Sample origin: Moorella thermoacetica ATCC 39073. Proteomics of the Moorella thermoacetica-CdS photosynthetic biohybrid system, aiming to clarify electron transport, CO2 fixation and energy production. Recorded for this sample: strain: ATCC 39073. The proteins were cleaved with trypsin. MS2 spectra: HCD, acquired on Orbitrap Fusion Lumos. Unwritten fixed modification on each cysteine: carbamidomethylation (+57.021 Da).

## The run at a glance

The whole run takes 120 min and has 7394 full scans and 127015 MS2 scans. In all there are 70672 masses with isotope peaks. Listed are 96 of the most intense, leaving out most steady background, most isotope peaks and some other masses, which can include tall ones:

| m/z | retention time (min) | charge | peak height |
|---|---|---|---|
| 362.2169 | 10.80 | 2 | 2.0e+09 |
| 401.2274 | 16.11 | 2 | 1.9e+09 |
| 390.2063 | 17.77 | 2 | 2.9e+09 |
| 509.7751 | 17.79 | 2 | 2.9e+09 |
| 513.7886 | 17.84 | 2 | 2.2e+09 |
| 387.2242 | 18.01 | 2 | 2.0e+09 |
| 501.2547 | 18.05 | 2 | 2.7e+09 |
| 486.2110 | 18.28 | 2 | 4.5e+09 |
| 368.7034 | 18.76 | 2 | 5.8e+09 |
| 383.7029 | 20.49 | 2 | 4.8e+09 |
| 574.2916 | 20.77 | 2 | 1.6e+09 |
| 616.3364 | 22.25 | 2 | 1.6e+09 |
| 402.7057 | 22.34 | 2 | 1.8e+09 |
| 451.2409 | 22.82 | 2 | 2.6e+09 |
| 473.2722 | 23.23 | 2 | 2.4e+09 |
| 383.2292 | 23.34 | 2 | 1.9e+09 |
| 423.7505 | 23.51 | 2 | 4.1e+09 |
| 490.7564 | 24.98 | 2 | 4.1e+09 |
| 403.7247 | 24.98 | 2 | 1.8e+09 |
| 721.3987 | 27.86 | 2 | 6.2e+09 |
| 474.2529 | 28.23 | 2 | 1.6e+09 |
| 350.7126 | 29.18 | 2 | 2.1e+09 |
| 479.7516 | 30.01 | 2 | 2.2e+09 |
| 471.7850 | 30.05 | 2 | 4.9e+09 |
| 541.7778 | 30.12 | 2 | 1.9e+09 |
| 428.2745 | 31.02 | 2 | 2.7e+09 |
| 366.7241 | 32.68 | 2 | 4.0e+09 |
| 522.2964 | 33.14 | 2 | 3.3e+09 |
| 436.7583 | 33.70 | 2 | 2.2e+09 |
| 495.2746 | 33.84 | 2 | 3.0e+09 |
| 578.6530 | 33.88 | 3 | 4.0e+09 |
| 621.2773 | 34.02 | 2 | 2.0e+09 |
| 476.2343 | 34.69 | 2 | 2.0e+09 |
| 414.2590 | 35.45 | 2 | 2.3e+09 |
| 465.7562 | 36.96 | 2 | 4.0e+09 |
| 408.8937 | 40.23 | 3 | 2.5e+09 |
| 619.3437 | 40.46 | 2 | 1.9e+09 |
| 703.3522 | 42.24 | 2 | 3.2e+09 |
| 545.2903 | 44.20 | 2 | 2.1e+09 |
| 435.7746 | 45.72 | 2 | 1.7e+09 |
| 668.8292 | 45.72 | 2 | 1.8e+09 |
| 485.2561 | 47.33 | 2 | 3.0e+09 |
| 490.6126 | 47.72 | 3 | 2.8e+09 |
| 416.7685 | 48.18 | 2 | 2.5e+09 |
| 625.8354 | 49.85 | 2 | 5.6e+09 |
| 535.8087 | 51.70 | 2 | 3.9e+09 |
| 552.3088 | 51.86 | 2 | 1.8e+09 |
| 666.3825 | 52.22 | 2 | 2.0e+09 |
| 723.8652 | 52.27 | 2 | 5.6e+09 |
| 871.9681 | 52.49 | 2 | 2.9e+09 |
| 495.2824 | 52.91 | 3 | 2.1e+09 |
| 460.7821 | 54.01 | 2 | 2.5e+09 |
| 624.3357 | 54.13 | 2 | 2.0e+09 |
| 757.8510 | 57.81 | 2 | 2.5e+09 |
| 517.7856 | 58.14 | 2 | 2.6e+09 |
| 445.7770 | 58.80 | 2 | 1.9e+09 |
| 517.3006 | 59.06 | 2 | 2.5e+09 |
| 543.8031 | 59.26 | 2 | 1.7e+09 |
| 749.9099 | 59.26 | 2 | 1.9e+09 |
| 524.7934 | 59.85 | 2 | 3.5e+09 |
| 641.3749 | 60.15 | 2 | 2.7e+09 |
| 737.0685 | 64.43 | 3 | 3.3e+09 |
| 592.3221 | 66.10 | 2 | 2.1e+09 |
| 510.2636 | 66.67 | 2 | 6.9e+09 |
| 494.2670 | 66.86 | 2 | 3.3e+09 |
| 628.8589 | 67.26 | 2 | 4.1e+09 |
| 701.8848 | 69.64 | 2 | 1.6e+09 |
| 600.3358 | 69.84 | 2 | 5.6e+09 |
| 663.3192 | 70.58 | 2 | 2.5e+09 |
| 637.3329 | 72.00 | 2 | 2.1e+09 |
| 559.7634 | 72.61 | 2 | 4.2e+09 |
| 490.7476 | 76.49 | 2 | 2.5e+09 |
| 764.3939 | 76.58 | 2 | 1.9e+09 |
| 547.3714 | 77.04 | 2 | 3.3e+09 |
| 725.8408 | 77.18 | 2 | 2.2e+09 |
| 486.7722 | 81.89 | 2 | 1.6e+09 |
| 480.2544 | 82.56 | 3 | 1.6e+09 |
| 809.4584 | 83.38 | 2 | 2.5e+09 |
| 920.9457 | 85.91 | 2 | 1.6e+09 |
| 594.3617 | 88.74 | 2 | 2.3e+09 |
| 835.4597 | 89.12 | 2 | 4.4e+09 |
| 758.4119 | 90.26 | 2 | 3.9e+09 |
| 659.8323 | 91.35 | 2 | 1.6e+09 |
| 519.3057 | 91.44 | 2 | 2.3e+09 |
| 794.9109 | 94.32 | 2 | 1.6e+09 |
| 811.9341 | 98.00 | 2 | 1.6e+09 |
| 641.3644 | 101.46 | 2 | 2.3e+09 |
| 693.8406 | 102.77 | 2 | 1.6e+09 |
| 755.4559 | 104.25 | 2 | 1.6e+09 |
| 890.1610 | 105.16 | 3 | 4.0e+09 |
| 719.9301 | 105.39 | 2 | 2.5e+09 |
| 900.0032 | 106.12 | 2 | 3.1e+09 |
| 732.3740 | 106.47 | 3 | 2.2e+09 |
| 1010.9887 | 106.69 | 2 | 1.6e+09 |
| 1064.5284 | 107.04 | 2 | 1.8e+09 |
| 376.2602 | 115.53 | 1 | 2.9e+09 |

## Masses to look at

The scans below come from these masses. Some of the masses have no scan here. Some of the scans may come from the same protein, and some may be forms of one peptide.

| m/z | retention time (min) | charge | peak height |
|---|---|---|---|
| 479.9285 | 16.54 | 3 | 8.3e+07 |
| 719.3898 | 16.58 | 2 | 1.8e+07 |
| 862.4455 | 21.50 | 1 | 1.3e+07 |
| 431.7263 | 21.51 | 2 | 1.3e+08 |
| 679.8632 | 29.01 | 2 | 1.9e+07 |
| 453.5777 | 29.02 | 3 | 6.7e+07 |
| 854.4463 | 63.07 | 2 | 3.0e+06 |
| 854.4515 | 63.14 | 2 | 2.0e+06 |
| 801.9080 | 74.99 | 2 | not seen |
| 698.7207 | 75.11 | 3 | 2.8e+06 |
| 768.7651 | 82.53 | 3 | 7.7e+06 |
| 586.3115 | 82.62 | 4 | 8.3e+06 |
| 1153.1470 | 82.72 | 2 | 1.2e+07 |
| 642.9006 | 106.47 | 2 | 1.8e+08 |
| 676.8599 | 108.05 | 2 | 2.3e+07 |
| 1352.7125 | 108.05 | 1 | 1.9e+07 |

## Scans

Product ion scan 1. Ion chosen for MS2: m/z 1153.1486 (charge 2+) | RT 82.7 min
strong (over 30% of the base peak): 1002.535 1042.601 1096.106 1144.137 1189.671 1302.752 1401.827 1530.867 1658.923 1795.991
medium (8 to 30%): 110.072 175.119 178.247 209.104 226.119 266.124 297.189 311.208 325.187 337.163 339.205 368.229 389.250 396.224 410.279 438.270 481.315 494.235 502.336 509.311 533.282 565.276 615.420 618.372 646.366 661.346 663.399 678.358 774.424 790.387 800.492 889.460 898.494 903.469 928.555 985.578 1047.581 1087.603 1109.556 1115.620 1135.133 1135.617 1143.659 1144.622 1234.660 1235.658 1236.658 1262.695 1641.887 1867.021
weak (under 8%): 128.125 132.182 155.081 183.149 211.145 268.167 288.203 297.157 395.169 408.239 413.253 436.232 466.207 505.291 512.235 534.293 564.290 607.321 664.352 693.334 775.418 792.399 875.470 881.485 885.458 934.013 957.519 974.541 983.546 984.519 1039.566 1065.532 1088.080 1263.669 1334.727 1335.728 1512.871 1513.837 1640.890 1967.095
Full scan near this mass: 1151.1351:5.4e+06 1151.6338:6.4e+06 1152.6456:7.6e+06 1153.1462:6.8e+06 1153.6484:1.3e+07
Interpreted peaks: 175.119 = y1; 288.203 = y2; 389.250 = y3; 502.336 = y4; 615.420 = y5; 800.492 = y7; 928.555 = y8; 985.578 = y9; 1042.601 = y10; 1189.671 = y11; 1302.752 = y12; 1401.827 = y13; 1530.867 = y14; 1658.923 = y15; 1795.991 = y16; 898.494 = y16++; 1867.021 = y17; 934.013 = y17++; 983.546 = y18++; 1047.581 = y20++; 1096.106 = y21++; 211.145 = b2; 268.167 = b3; 339.205 = b4; 438.270 = b5; 509.311 = b6; 646.366 = b7; 774.424 = b8; 903.469 = b9; 1002.535 = b10; 1115.620 = b11; 1262.695 = b12; 1512.871 = y14-H2O; 1513.837 = y14-NH3; 1641.887 = y15-NH3; 974.541 = y18-H2O++; 1087.603 = y21-NH3++; 885.458 = b9-H2O; 984.519 = b10-H2O; 183.149 = a2; 311.208 = a4; 410.279 = a5; 481.315 = a6; 618.372 = a7; 875.470 = a9; 1144.137 = p-NH3++; 155.081 = int PG; 209.104 = int AH; 226.119 = int PGA; 266.124 = int HQ; 325.187 = int PGAV; 337.163 = int AHQ; 395.169 = int HQE; 396.224 = int PGAVA; 436.232 = int VAHQ; 466.207 = int AHQE; 494.235 = int HQEV; 533.282 = int PGAVAH; 110.072 = immonium H
Putative IDs:
1. LPGAVAHQEVIFGGQGQLLTIR isolated at M+1, near certain
Source protein: 4-hydroxy-tetrahydrodipicolinate reductase (dapB, Q2RJL2)

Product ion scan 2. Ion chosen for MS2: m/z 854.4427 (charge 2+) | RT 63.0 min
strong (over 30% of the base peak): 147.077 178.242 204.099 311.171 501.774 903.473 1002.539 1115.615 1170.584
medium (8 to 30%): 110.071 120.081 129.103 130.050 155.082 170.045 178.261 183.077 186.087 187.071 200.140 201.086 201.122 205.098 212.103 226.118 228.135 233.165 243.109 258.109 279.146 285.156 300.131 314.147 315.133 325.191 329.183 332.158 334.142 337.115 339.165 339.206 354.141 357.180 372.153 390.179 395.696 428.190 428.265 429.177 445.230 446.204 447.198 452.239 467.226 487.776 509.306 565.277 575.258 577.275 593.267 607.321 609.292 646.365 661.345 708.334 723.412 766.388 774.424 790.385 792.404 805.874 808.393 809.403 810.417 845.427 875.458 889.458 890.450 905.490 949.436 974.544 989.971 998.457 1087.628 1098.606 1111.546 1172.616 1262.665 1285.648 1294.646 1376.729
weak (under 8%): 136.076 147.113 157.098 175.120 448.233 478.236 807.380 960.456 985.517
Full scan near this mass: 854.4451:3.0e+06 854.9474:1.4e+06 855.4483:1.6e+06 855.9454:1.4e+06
Interpreted peaks: 147.077 = y1; 204.099 = y2; 332.158 = y3; 446.204 = y5; 593.267 = y6; 339.206 = b4; 509.306 = b6; 646.365 = b7; 774.424 = b8; 903.473 = b9; 452.239 = b9++; 1002.539 = b10; 501.774 = b10++; 1115.615 = b11; 1262.665 = b12; 1376.729 = b14; 130.050 = y1-NH3; 186.087 = y2-H2O; 187.071 = y2-NH3; 314.147 = y3-H2O; 315.133 = y3-NH3; 372.153 = y4-NH3; 429.177 = y5-NH3; 985.517 = b10-NH3; 1098.606 = b11-NH3; 974.544 = a10; 1087.628 = a11; 845.427 = p-H2O++; 226.118 = int PGA; 228.135 = int GAV; 243.109 = int GGQ; 300.131 = int GGQG; 325.191 = int PGAV; 339.165 = int QEV-H2O; 357.180 = int QEV; 390.179 = int FGGQ; 110.071 = immonium H; 120.081 = immonium F
Putative IDs:
1. LPGAVAHQEVIFGGQGQ, near certain
Source protein: 4-hydroxy-tetrahydrodipicolinate reductase (dapB, Q2RJL2)

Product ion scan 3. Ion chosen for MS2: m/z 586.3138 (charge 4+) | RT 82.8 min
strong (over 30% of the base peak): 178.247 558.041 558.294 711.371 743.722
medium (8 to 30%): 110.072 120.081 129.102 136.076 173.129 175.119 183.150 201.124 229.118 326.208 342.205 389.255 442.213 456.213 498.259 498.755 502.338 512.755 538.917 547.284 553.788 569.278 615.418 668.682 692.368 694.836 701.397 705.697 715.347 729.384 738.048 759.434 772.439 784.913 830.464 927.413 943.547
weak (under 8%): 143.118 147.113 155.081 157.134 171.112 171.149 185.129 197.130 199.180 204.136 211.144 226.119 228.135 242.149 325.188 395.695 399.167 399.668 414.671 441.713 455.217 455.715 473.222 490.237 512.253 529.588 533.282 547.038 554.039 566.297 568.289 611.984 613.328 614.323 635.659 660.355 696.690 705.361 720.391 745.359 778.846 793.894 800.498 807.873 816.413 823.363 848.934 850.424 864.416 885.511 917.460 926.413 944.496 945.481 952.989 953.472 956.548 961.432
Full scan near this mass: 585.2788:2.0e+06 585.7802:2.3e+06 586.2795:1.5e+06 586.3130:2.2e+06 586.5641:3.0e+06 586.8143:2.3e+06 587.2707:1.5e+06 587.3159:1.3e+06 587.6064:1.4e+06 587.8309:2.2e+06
Interpreted peaks: none made
Putative IDs: no peptide assigned

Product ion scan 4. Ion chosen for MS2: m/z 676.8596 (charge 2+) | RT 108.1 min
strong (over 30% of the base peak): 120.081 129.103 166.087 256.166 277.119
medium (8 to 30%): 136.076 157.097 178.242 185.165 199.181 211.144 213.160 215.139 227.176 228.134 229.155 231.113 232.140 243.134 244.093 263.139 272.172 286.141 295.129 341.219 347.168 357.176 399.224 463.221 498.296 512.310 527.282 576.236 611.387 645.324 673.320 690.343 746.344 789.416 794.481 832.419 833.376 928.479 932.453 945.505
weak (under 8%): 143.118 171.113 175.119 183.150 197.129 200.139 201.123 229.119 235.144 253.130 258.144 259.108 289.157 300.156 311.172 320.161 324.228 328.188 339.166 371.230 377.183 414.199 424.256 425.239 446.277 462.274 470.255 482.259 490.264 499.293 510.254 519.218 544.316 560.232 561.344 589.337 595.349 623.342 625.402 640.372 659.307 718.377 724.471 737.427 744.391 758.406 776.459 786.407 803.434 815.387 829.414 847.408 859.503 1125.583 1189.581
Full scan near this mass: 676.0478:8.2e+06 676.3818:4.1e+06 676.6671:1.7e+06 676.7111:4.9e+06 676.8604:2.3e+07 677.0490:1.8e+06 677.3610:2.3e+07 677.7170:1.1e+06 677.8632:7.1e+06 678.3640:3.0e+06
Interpreted peaks: 166.087 = y1; 295.129 = y2; 157.097 = b2; 256.166 = b3; 589.337 = b6; 718.377 = b7; 832.419 = b8; 945.505 = b9; 277.119 = y2-H2O; 815.387 = b8-NH3; 928.479 = b9-NH3; 129.103 = a2; 561.344 = a6; 300.156 = int GLE; 320.161 = int VYG; 339.166 = int LEN-H2O; 341.219 = int NLL; 357.176 = int LEN; 414.199 = int GLEN; 463.221 = int YGLE; 120.081 = immonium F; 136.076 = immonium Y
Putative IDs:
1. GVVYGLENLLEF, near certain
Source protein: 4-hydroxy-tetrahydrodipicolinate reductase (dapB, Q2RJL2)

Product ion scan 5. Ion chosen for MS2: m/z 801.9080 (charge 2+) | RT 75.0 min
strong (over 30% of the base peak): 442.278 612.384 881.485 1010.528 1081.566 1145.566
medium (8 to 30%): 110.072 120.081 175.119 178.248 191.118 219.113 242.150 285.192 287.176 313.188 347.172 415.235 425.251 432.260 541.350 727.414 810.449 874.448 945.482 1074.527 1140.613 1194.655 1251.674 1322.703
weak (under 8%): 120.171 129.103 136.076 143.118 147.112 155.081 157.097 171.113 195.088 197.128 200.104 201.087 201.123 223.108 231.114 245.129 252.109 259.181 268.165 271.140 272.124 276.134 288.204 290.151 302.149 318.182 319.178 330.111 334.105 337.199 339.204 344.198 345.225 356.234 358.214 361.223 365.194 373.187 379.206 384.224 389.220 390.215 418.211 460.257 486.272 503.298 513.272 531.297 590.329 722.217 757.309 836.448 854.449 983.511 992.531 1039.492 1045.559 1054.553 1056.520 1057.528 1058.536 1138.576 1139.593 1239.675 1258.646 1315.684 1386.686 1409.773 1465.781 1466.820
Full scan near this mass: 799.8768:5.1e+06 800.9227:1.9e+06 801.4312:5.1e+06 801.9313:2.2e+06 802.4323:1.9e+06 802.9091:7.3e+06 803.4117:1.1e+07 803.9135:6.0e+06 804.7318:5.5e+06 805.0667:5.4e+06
Interpreted peaks: none made
Putative IDs: not identified

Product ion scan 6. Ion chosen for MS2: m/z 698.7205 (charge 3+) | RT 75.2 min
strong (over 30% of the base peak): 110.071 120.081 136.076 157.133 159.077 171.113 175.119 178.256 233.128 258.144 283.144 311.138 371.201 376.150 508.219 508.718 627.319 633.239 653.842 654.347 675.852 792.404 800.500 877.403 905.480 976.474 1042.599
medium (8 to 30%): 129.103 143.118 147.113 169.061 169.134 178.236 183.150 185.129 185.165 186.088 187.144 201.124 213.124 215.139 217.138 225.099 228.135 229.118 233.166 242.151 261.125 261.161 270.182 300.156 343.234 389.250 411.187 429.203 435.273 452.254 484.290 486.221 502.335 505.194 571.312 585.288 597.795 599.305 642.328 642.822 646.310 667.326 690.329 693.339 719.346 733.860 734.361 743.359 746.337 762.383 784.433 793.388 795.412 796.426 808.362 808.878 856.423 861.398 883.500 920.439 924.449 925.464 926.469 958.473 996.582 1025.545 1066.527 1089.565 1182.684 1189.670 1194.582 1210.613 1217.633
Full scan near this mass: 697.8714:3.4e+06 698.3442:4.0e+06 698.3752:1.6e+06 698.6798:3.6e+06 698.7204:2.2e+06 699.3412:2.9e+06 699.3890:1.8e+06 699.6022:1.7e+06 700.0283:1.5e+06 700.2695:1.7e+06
Interpreted peaks: 175.119 = y1; 389.250 = y3; 502.335 = y4; 800.500 = y7; 1042.599 = y10; 1189.670 = y11; 228.135 = b3; 693.339 = b7; 792.404 = b8; 905.480 = b9; 484.290 = y9-H2O++; 110.071 = immonium H; 120.081 = immonium F
Putative IDs:
1. GAVAHQEVIFGGQGQLLTIR, very likely
Source protein: 4-hydroxy-tetrahydrodipicolinate reductase (dapB, Q2RJL2)

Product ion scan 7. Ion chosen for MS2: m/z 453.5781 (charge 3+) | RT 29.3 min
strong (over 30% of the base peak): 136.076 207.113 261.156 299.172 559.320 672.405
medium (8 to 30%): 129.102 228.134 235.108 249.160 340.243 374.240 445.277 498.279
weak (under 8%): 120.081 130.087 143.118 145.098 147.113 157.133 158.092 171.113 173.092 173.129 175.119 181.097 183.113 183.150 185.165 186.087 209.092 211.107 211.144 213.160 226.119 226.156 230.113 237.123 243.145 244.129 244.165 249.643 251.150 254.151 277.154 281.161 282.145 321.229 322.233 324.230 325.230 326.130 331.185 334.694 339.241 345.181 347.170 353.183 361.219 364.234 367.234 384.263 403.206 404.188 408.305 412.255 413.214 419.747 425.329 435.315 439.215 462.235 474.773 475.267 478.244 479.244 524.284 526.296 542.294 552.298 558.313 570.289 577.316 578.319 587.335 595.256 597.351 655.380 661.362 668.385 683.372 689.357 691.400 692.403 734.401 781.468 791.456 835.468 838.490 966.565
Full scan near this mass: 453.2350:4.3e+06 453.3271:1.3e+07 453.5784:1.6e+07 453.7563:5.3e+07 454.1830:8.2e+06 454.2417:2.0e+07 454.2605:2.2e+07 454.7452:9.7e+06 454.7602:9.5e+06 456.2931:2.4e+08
Interpreted peaks: 175.119 = y1; 361.219 = y3; 498.279 = y4; 249.643 = y4++; 597.351 = y5; 668.385 = y6; 334.694 = y6++; 781.468 = y7; 838.490 = y8; 419.747 = y8++; 230.113 = b3; 158.092 = y1-NH3; 474.773 = y9-H2O++; 475.267 = y9-NH3++; 299.172 = int QGL; 136.076 = immonium Y
Putative IDs:
1. GATYQGLAVHSVR, near certain
Source protein: 4-hydroxy-tetrahydrodipicolinate reductase (dapB, Q2RJL2)
Probable co-eluting peptide: AYLNAINK (2+), giving 147.113 = y1; 235.108 = b2; 261.156 = y2; 374.240 = y3; 445.277 = y4; 462.235 = b4; 559.320 = y5; 672.405 = y6; 835.468 = y7

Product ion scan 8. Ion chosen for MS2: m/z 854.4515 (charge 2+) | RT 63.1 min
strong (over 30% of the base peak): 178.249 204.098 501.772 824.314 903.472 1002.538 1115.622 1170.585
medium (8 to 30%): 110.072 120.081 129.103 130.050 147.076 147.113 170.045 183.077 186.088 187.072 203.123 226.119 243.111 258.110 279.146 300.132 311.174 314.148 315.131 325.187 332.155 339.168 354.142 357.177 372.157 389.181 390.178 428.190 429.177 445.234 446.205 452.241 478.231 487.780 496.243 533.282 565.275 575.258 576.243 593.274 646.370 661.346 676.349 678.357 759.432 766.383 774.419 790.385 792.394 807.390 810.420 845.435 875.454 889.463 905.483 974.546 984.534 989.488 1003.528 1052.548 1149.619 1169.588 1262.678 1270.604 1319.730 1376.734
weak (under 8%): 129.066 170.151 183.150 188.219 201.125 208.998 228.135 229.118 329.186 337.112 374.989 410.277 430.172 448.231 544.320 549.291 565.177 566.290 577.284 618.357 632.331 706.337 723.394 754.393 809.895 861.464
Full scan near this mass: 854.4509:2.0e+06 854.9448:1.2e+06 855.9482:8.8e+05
Same precursor as scan 2 and at about the same time. The peaks in common include that scan's b11, b12, b14, y1, y2, y3, y5 and y6.
Interpreted peaks: 147.076 = y1; 204.098 = y2; 332.155 = y3; 389.181 = y4; 446.205 = y5; 593.274 = y6; 1270.604 = y12; 646.370 = b7; 774.419 = b8; 903.472 = b9; 452.241 = b9++; 1002.538 = b10; 501.772 = b10++; 1115.622 = b11; 1262.678 = b12; 1319.730 = b13; 1376.734 = b14; 129.066 = y1-H2O; 130.050 = y1-NH3; 186.088 = y2-H2O; 187.072 = y2-NH3; 314.148 = y3-H2O; 315.131 = y3-NH3; 372.157 = y4-NH3; 429.177 = y5-NH3; 576.243 = y6-NH3; 676.349 = y13-H2O++; 984.534 = b10-H2O; 183.150 = a2; 974.546 = a10; 845.435 = p-H2O++; 201.125 = int EV-CO; 226.119 = int PGA; 228.135 = int GAV; 229.118 = int EV; 243.111 = int GGQ; 258.110 = int QE; 300.132 = int GGQG; 325.187 = int PGAV; 339.168 = int QEV-H2O; 357.177 = int QEV; 390.178 = int FGGQ; 533.282 = int PGAVAH; 110.072 = immonium H; 120.081 = immonium F
Putative IDs:
1. LPGAVAHQEVIFGGQGQ, very likely
Source protein: 4-hydroxy-tetrahydrodipicolinate reductase (dapB, Q2RJL2)

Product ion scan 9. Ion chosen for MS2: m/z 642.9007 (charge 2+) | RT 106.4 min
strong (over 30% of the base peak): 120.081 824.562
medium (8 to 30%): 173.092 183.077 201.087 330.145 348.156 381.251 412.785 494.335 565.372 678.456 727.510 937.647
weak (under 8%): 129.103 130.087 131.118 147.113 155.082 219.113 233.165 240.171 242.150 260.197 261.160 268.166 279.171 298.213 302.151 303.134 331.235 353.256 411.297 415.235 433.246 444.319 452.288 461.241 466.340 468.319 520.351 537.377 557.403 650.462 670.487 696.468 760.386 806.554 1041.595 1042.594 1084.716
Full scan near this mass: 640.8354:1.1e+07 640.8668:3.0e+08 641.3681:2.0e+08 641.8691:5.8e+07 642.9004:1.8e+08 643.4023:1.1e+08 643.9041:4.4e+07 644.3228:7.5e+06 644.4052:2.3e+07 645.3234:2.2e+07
Interpreted peaks: 147.113 = y1; 260.197 = y2; 331.235 = y3; 444.319 = y4; 557.403 = y5; 670.487 = y6; 727.510 = y7; 824.562 = y8; 412.785 = y8++; 937.647 = y9; 1084.716 = y10; 201.087 = b2; 348.156 = b3; 461.241 = b4; 129.103 = y1-H2O; 130.087 = y1-NH3; 183.077 = b2-H2O; 330.145 = b3-H2O; 173.092 = a2; 433.246 = a4; 155.082 = int PG; 219.113 = int AF; 233.165 = int FL-CO; 261.160 = int FL; 268.166 = int LPG; 298.213 = int LLA; 381.251 = int LPGL; 411.297 = int LLLA; 415.235 = int FLPG; 494.335 = int PGLLL; 565.372 = int PGLLLA; 120.081 = immonium F
Putative IDs:
1. EAFLPGLLLAIK, near certain
Source protein: 4-hydroxy-tetrahydrodipicolinate reductase (dapB, Q2RJL2)

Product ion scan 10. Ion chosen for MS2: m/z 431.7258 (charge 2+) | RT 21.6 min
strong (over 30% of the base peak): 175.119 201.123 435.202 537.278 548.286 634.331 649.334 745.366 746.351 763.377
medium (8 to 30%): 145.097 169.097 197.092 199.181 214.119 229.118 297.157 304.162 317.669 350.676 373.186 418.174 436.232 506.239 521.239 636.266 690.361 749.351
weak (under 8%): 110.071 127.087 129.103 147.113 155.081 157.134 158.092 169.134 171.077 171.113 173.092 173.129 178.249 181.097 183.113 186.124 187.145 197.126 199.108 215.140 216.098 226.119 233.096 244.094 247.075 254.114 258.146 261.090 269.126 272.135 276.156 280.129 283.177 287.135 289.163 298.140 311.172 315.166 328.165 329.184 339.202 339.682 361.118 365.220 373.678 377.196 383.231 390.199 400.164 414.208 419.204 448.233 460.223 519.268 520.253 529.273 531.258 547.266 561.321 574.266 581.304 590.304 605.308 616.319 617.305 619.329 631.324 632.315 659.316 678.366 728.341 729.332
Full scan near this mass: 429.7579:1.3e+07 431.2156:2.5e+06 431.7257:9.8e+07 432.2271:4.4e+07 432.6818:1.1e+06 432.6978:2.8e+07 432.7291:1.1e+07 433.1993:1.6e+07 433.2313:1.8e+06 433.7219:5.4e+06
Interpreted peaks: 175.119 = y1; 304.162 = y2; 435.202 = y3; 548.286 = y4; 649.334 = y5; 763.377 = y6; 214.119 = b2; 315.166 = b3; 158.092 = y1-NH3; 287.135 = y2-NH3; 418.174 = y3-NH3; 531.258 = y4-NH3; 631.324 = y5-H2O; 745.366 = y6-H2O; 746.351 = y6-NH3; 373.186 = y6-H2O++; 373.678 = y6-NH3++; 197.092 = b2-NH3; 297.157 = b3-H2O; 298.140 = b3-NH3; 186.124 = a2; 187.145 = int TL-CO; 197.126 = int TL-H2O; 215.140 = int TL; 216.098 = int NT; 233.096 = int ME-CO; 261.090 = int ME; 311.172 = int NTL-H2O; 329.184 = int NTL; 460.223 = int NTLM
Putative IDs:
1. VNTLMER, very likely

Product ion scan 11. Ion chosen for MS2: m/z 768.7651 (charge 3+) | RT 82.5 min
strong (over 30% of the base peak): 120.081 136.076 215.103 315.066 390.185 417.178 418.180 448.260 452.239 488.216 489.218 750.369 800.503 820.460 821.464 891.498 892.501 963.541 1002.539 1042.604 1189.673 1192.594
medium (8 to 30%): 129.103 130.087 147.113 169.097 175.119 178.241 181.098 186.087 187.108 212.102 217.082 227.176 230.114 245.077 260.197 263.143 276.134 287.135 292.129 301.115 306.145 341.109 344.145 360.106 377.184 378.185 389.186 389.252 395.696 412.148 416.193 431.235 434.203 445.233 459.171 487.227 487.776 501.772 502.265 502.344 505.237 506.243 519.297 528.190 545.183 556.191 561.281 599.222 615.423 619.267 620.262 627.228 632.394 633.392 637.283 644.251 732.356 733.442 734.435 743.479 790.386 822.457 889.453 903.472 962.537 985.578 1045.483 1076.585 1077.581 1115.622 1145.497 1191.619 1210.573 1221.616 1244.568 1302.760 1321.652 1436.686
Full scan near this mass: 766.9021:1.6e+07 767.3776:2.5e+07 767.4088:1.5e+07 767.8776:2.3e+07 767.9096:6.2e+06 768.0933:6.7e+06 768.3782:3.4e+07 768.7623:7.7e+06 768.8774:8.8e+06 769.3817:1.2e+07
Against scan 6, this peptide measures about 210.13 Da heavier. Recurring here: that scan's y1, y3, y7, y10 and y11. Shifted by that mass: that scan's b7 to 903.472 (b9 here), b8 to 1002.539 (b10 here), b9 to 1115.622 (b11 here).
Interpreted peaks: 175.119 = y1; 389.252 = y3; 615.423 = y5; 743.479 = y6; 800.503 = y7; 985.578 = y9; 1042.604 = y10; 1189.673 = y11; 1302.760 = y12; 903.472 = b9; 452.239 = b9++; 1002.539 = b10; 501.772 = b10++; 1115.622 = b11; 120.081 = immonium F
Putative IDs:
1. LPGAVAHQEVIFGGQGQLLTIR, near certain
Source protein: 4-hydroxy-tetrahydrodipicolinate reductase (dapB, Q2RJL2)
Probable co-eluting peptide: VDEDNAASTLAGMIK (2+), giving 147.113 = y1; 215.103 = b2; 260.197 = y2; 344.145 = b3; 448.260 = y4; 459.171 = b4; 519.297 = y5; 644.251 = b6; 820.460 = y8; 891.498 = y9; 962.537 = y10; 1076.585 = y11

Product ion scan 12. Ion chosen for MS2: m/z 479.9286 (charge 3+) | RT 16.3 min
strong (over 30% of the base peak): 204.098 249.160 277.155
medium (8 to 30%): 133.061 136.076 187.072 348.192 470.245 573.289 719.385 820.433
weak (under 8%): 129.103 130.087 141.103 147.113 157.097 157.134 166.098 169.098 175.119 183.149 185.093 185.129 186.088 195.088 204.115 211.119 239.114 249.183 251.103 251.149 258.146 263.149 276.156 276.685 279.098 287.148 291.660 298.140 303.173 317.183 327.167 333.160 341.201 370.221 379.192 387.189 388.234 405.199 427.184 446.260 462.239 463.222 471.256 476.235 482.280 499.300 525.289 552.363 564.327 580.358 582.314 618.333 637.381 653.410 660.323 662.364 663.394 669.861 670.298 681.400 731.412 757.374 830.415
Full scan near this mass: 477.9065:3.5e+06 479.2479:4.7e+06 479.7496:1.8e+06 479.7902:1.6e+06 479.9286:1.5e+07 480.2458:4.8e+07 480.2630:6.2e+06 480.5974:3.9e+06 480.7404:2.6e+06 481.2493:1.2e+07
Interpreted peaks: 147.113 = y1; 276.156 = y2; 405.199 = y3; 476.235 = y4; 573.289 = y5; 287.148 = y5++; 660.323 = y6; 757.374 = y7; 379.192 = y7++; 669.861 = y12++; 370.221 = b3; 580.358 = b5; 681.400 = b6; 129.103 = y1-H2O; 130.087 = y1-NH3; 258.146 = y2-H2O; 387.189 = y3-H2O; 663.394 = b6-H2O; 552.363 = a5; 653.410 = a6
Putative IDs:
1. VNRPLTPSPAEEK, very likely
Source protein: 4-hydroxy-tetrahydrodipicolinate reductase (dapB, Q2RJL2)
Probable co-eluting peptide: HTGYPGGLR (2+), giving 175.119 = y1; 239.114 = b2; 499.300 = y5; 662.364 = y6; 670.298 = b7; 719.385 = y7; 820.433 = y8

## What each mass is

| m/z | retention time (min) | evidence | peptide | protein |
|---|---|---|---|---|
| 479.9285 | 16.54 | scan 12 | VNRPLTPSPAEEK | dapB |
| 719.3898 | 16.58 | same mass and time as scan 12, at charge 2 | VNRPLTPSPAEEK | dapB |
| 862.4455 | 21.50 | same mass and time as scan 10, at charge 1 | VNTLMER | - |
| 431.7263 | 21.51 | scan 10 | VNTLMER | - |
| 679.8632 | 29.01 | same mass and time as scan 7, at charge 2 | GATYQGLAVHSVR | dapB |
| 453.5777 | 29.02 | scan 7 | GATYQGLAVHSVR | dapB |
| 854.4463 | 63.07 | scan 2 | LPGAVAHQEVIFGGQGQ | dapB |
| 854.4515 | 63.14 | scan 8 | LPGAVAHQEVIFGGQGQ | dapB |
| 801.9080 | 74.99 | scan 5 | unknown | - |
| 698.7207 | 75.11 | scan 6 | GAVAHQEVIFGGQGQLLTIR | dapB |
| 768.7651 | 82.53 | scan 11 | LPGAVAHQEVIFGGQGQLLTIR | dapB |
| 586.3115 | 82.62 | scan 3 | unknown | - |
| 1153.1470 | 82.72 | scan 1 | LPGAVAHQEVIFGGQGQLLTIR isolated at M+1 | dapB |
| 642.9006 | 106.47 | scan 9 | EAFLPGLLLAIK | dapB |
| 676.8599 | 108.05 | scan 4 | GVVYGLENLLEF | dapB |
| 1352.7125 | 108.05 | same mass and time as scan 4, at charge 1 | GVVYGLENLLEF | dapB |

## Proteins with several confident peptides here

- Scans 1, 2, 4, 6, 7, 8, 9, 11 and 12: 7 peptides of 4-hydroxy-tetrahydrodipicolinate reductase (dapB, Q2RJL2). These scans cover residues 179-191, 197-231, 238-249 and 256-267 of its 267 residues.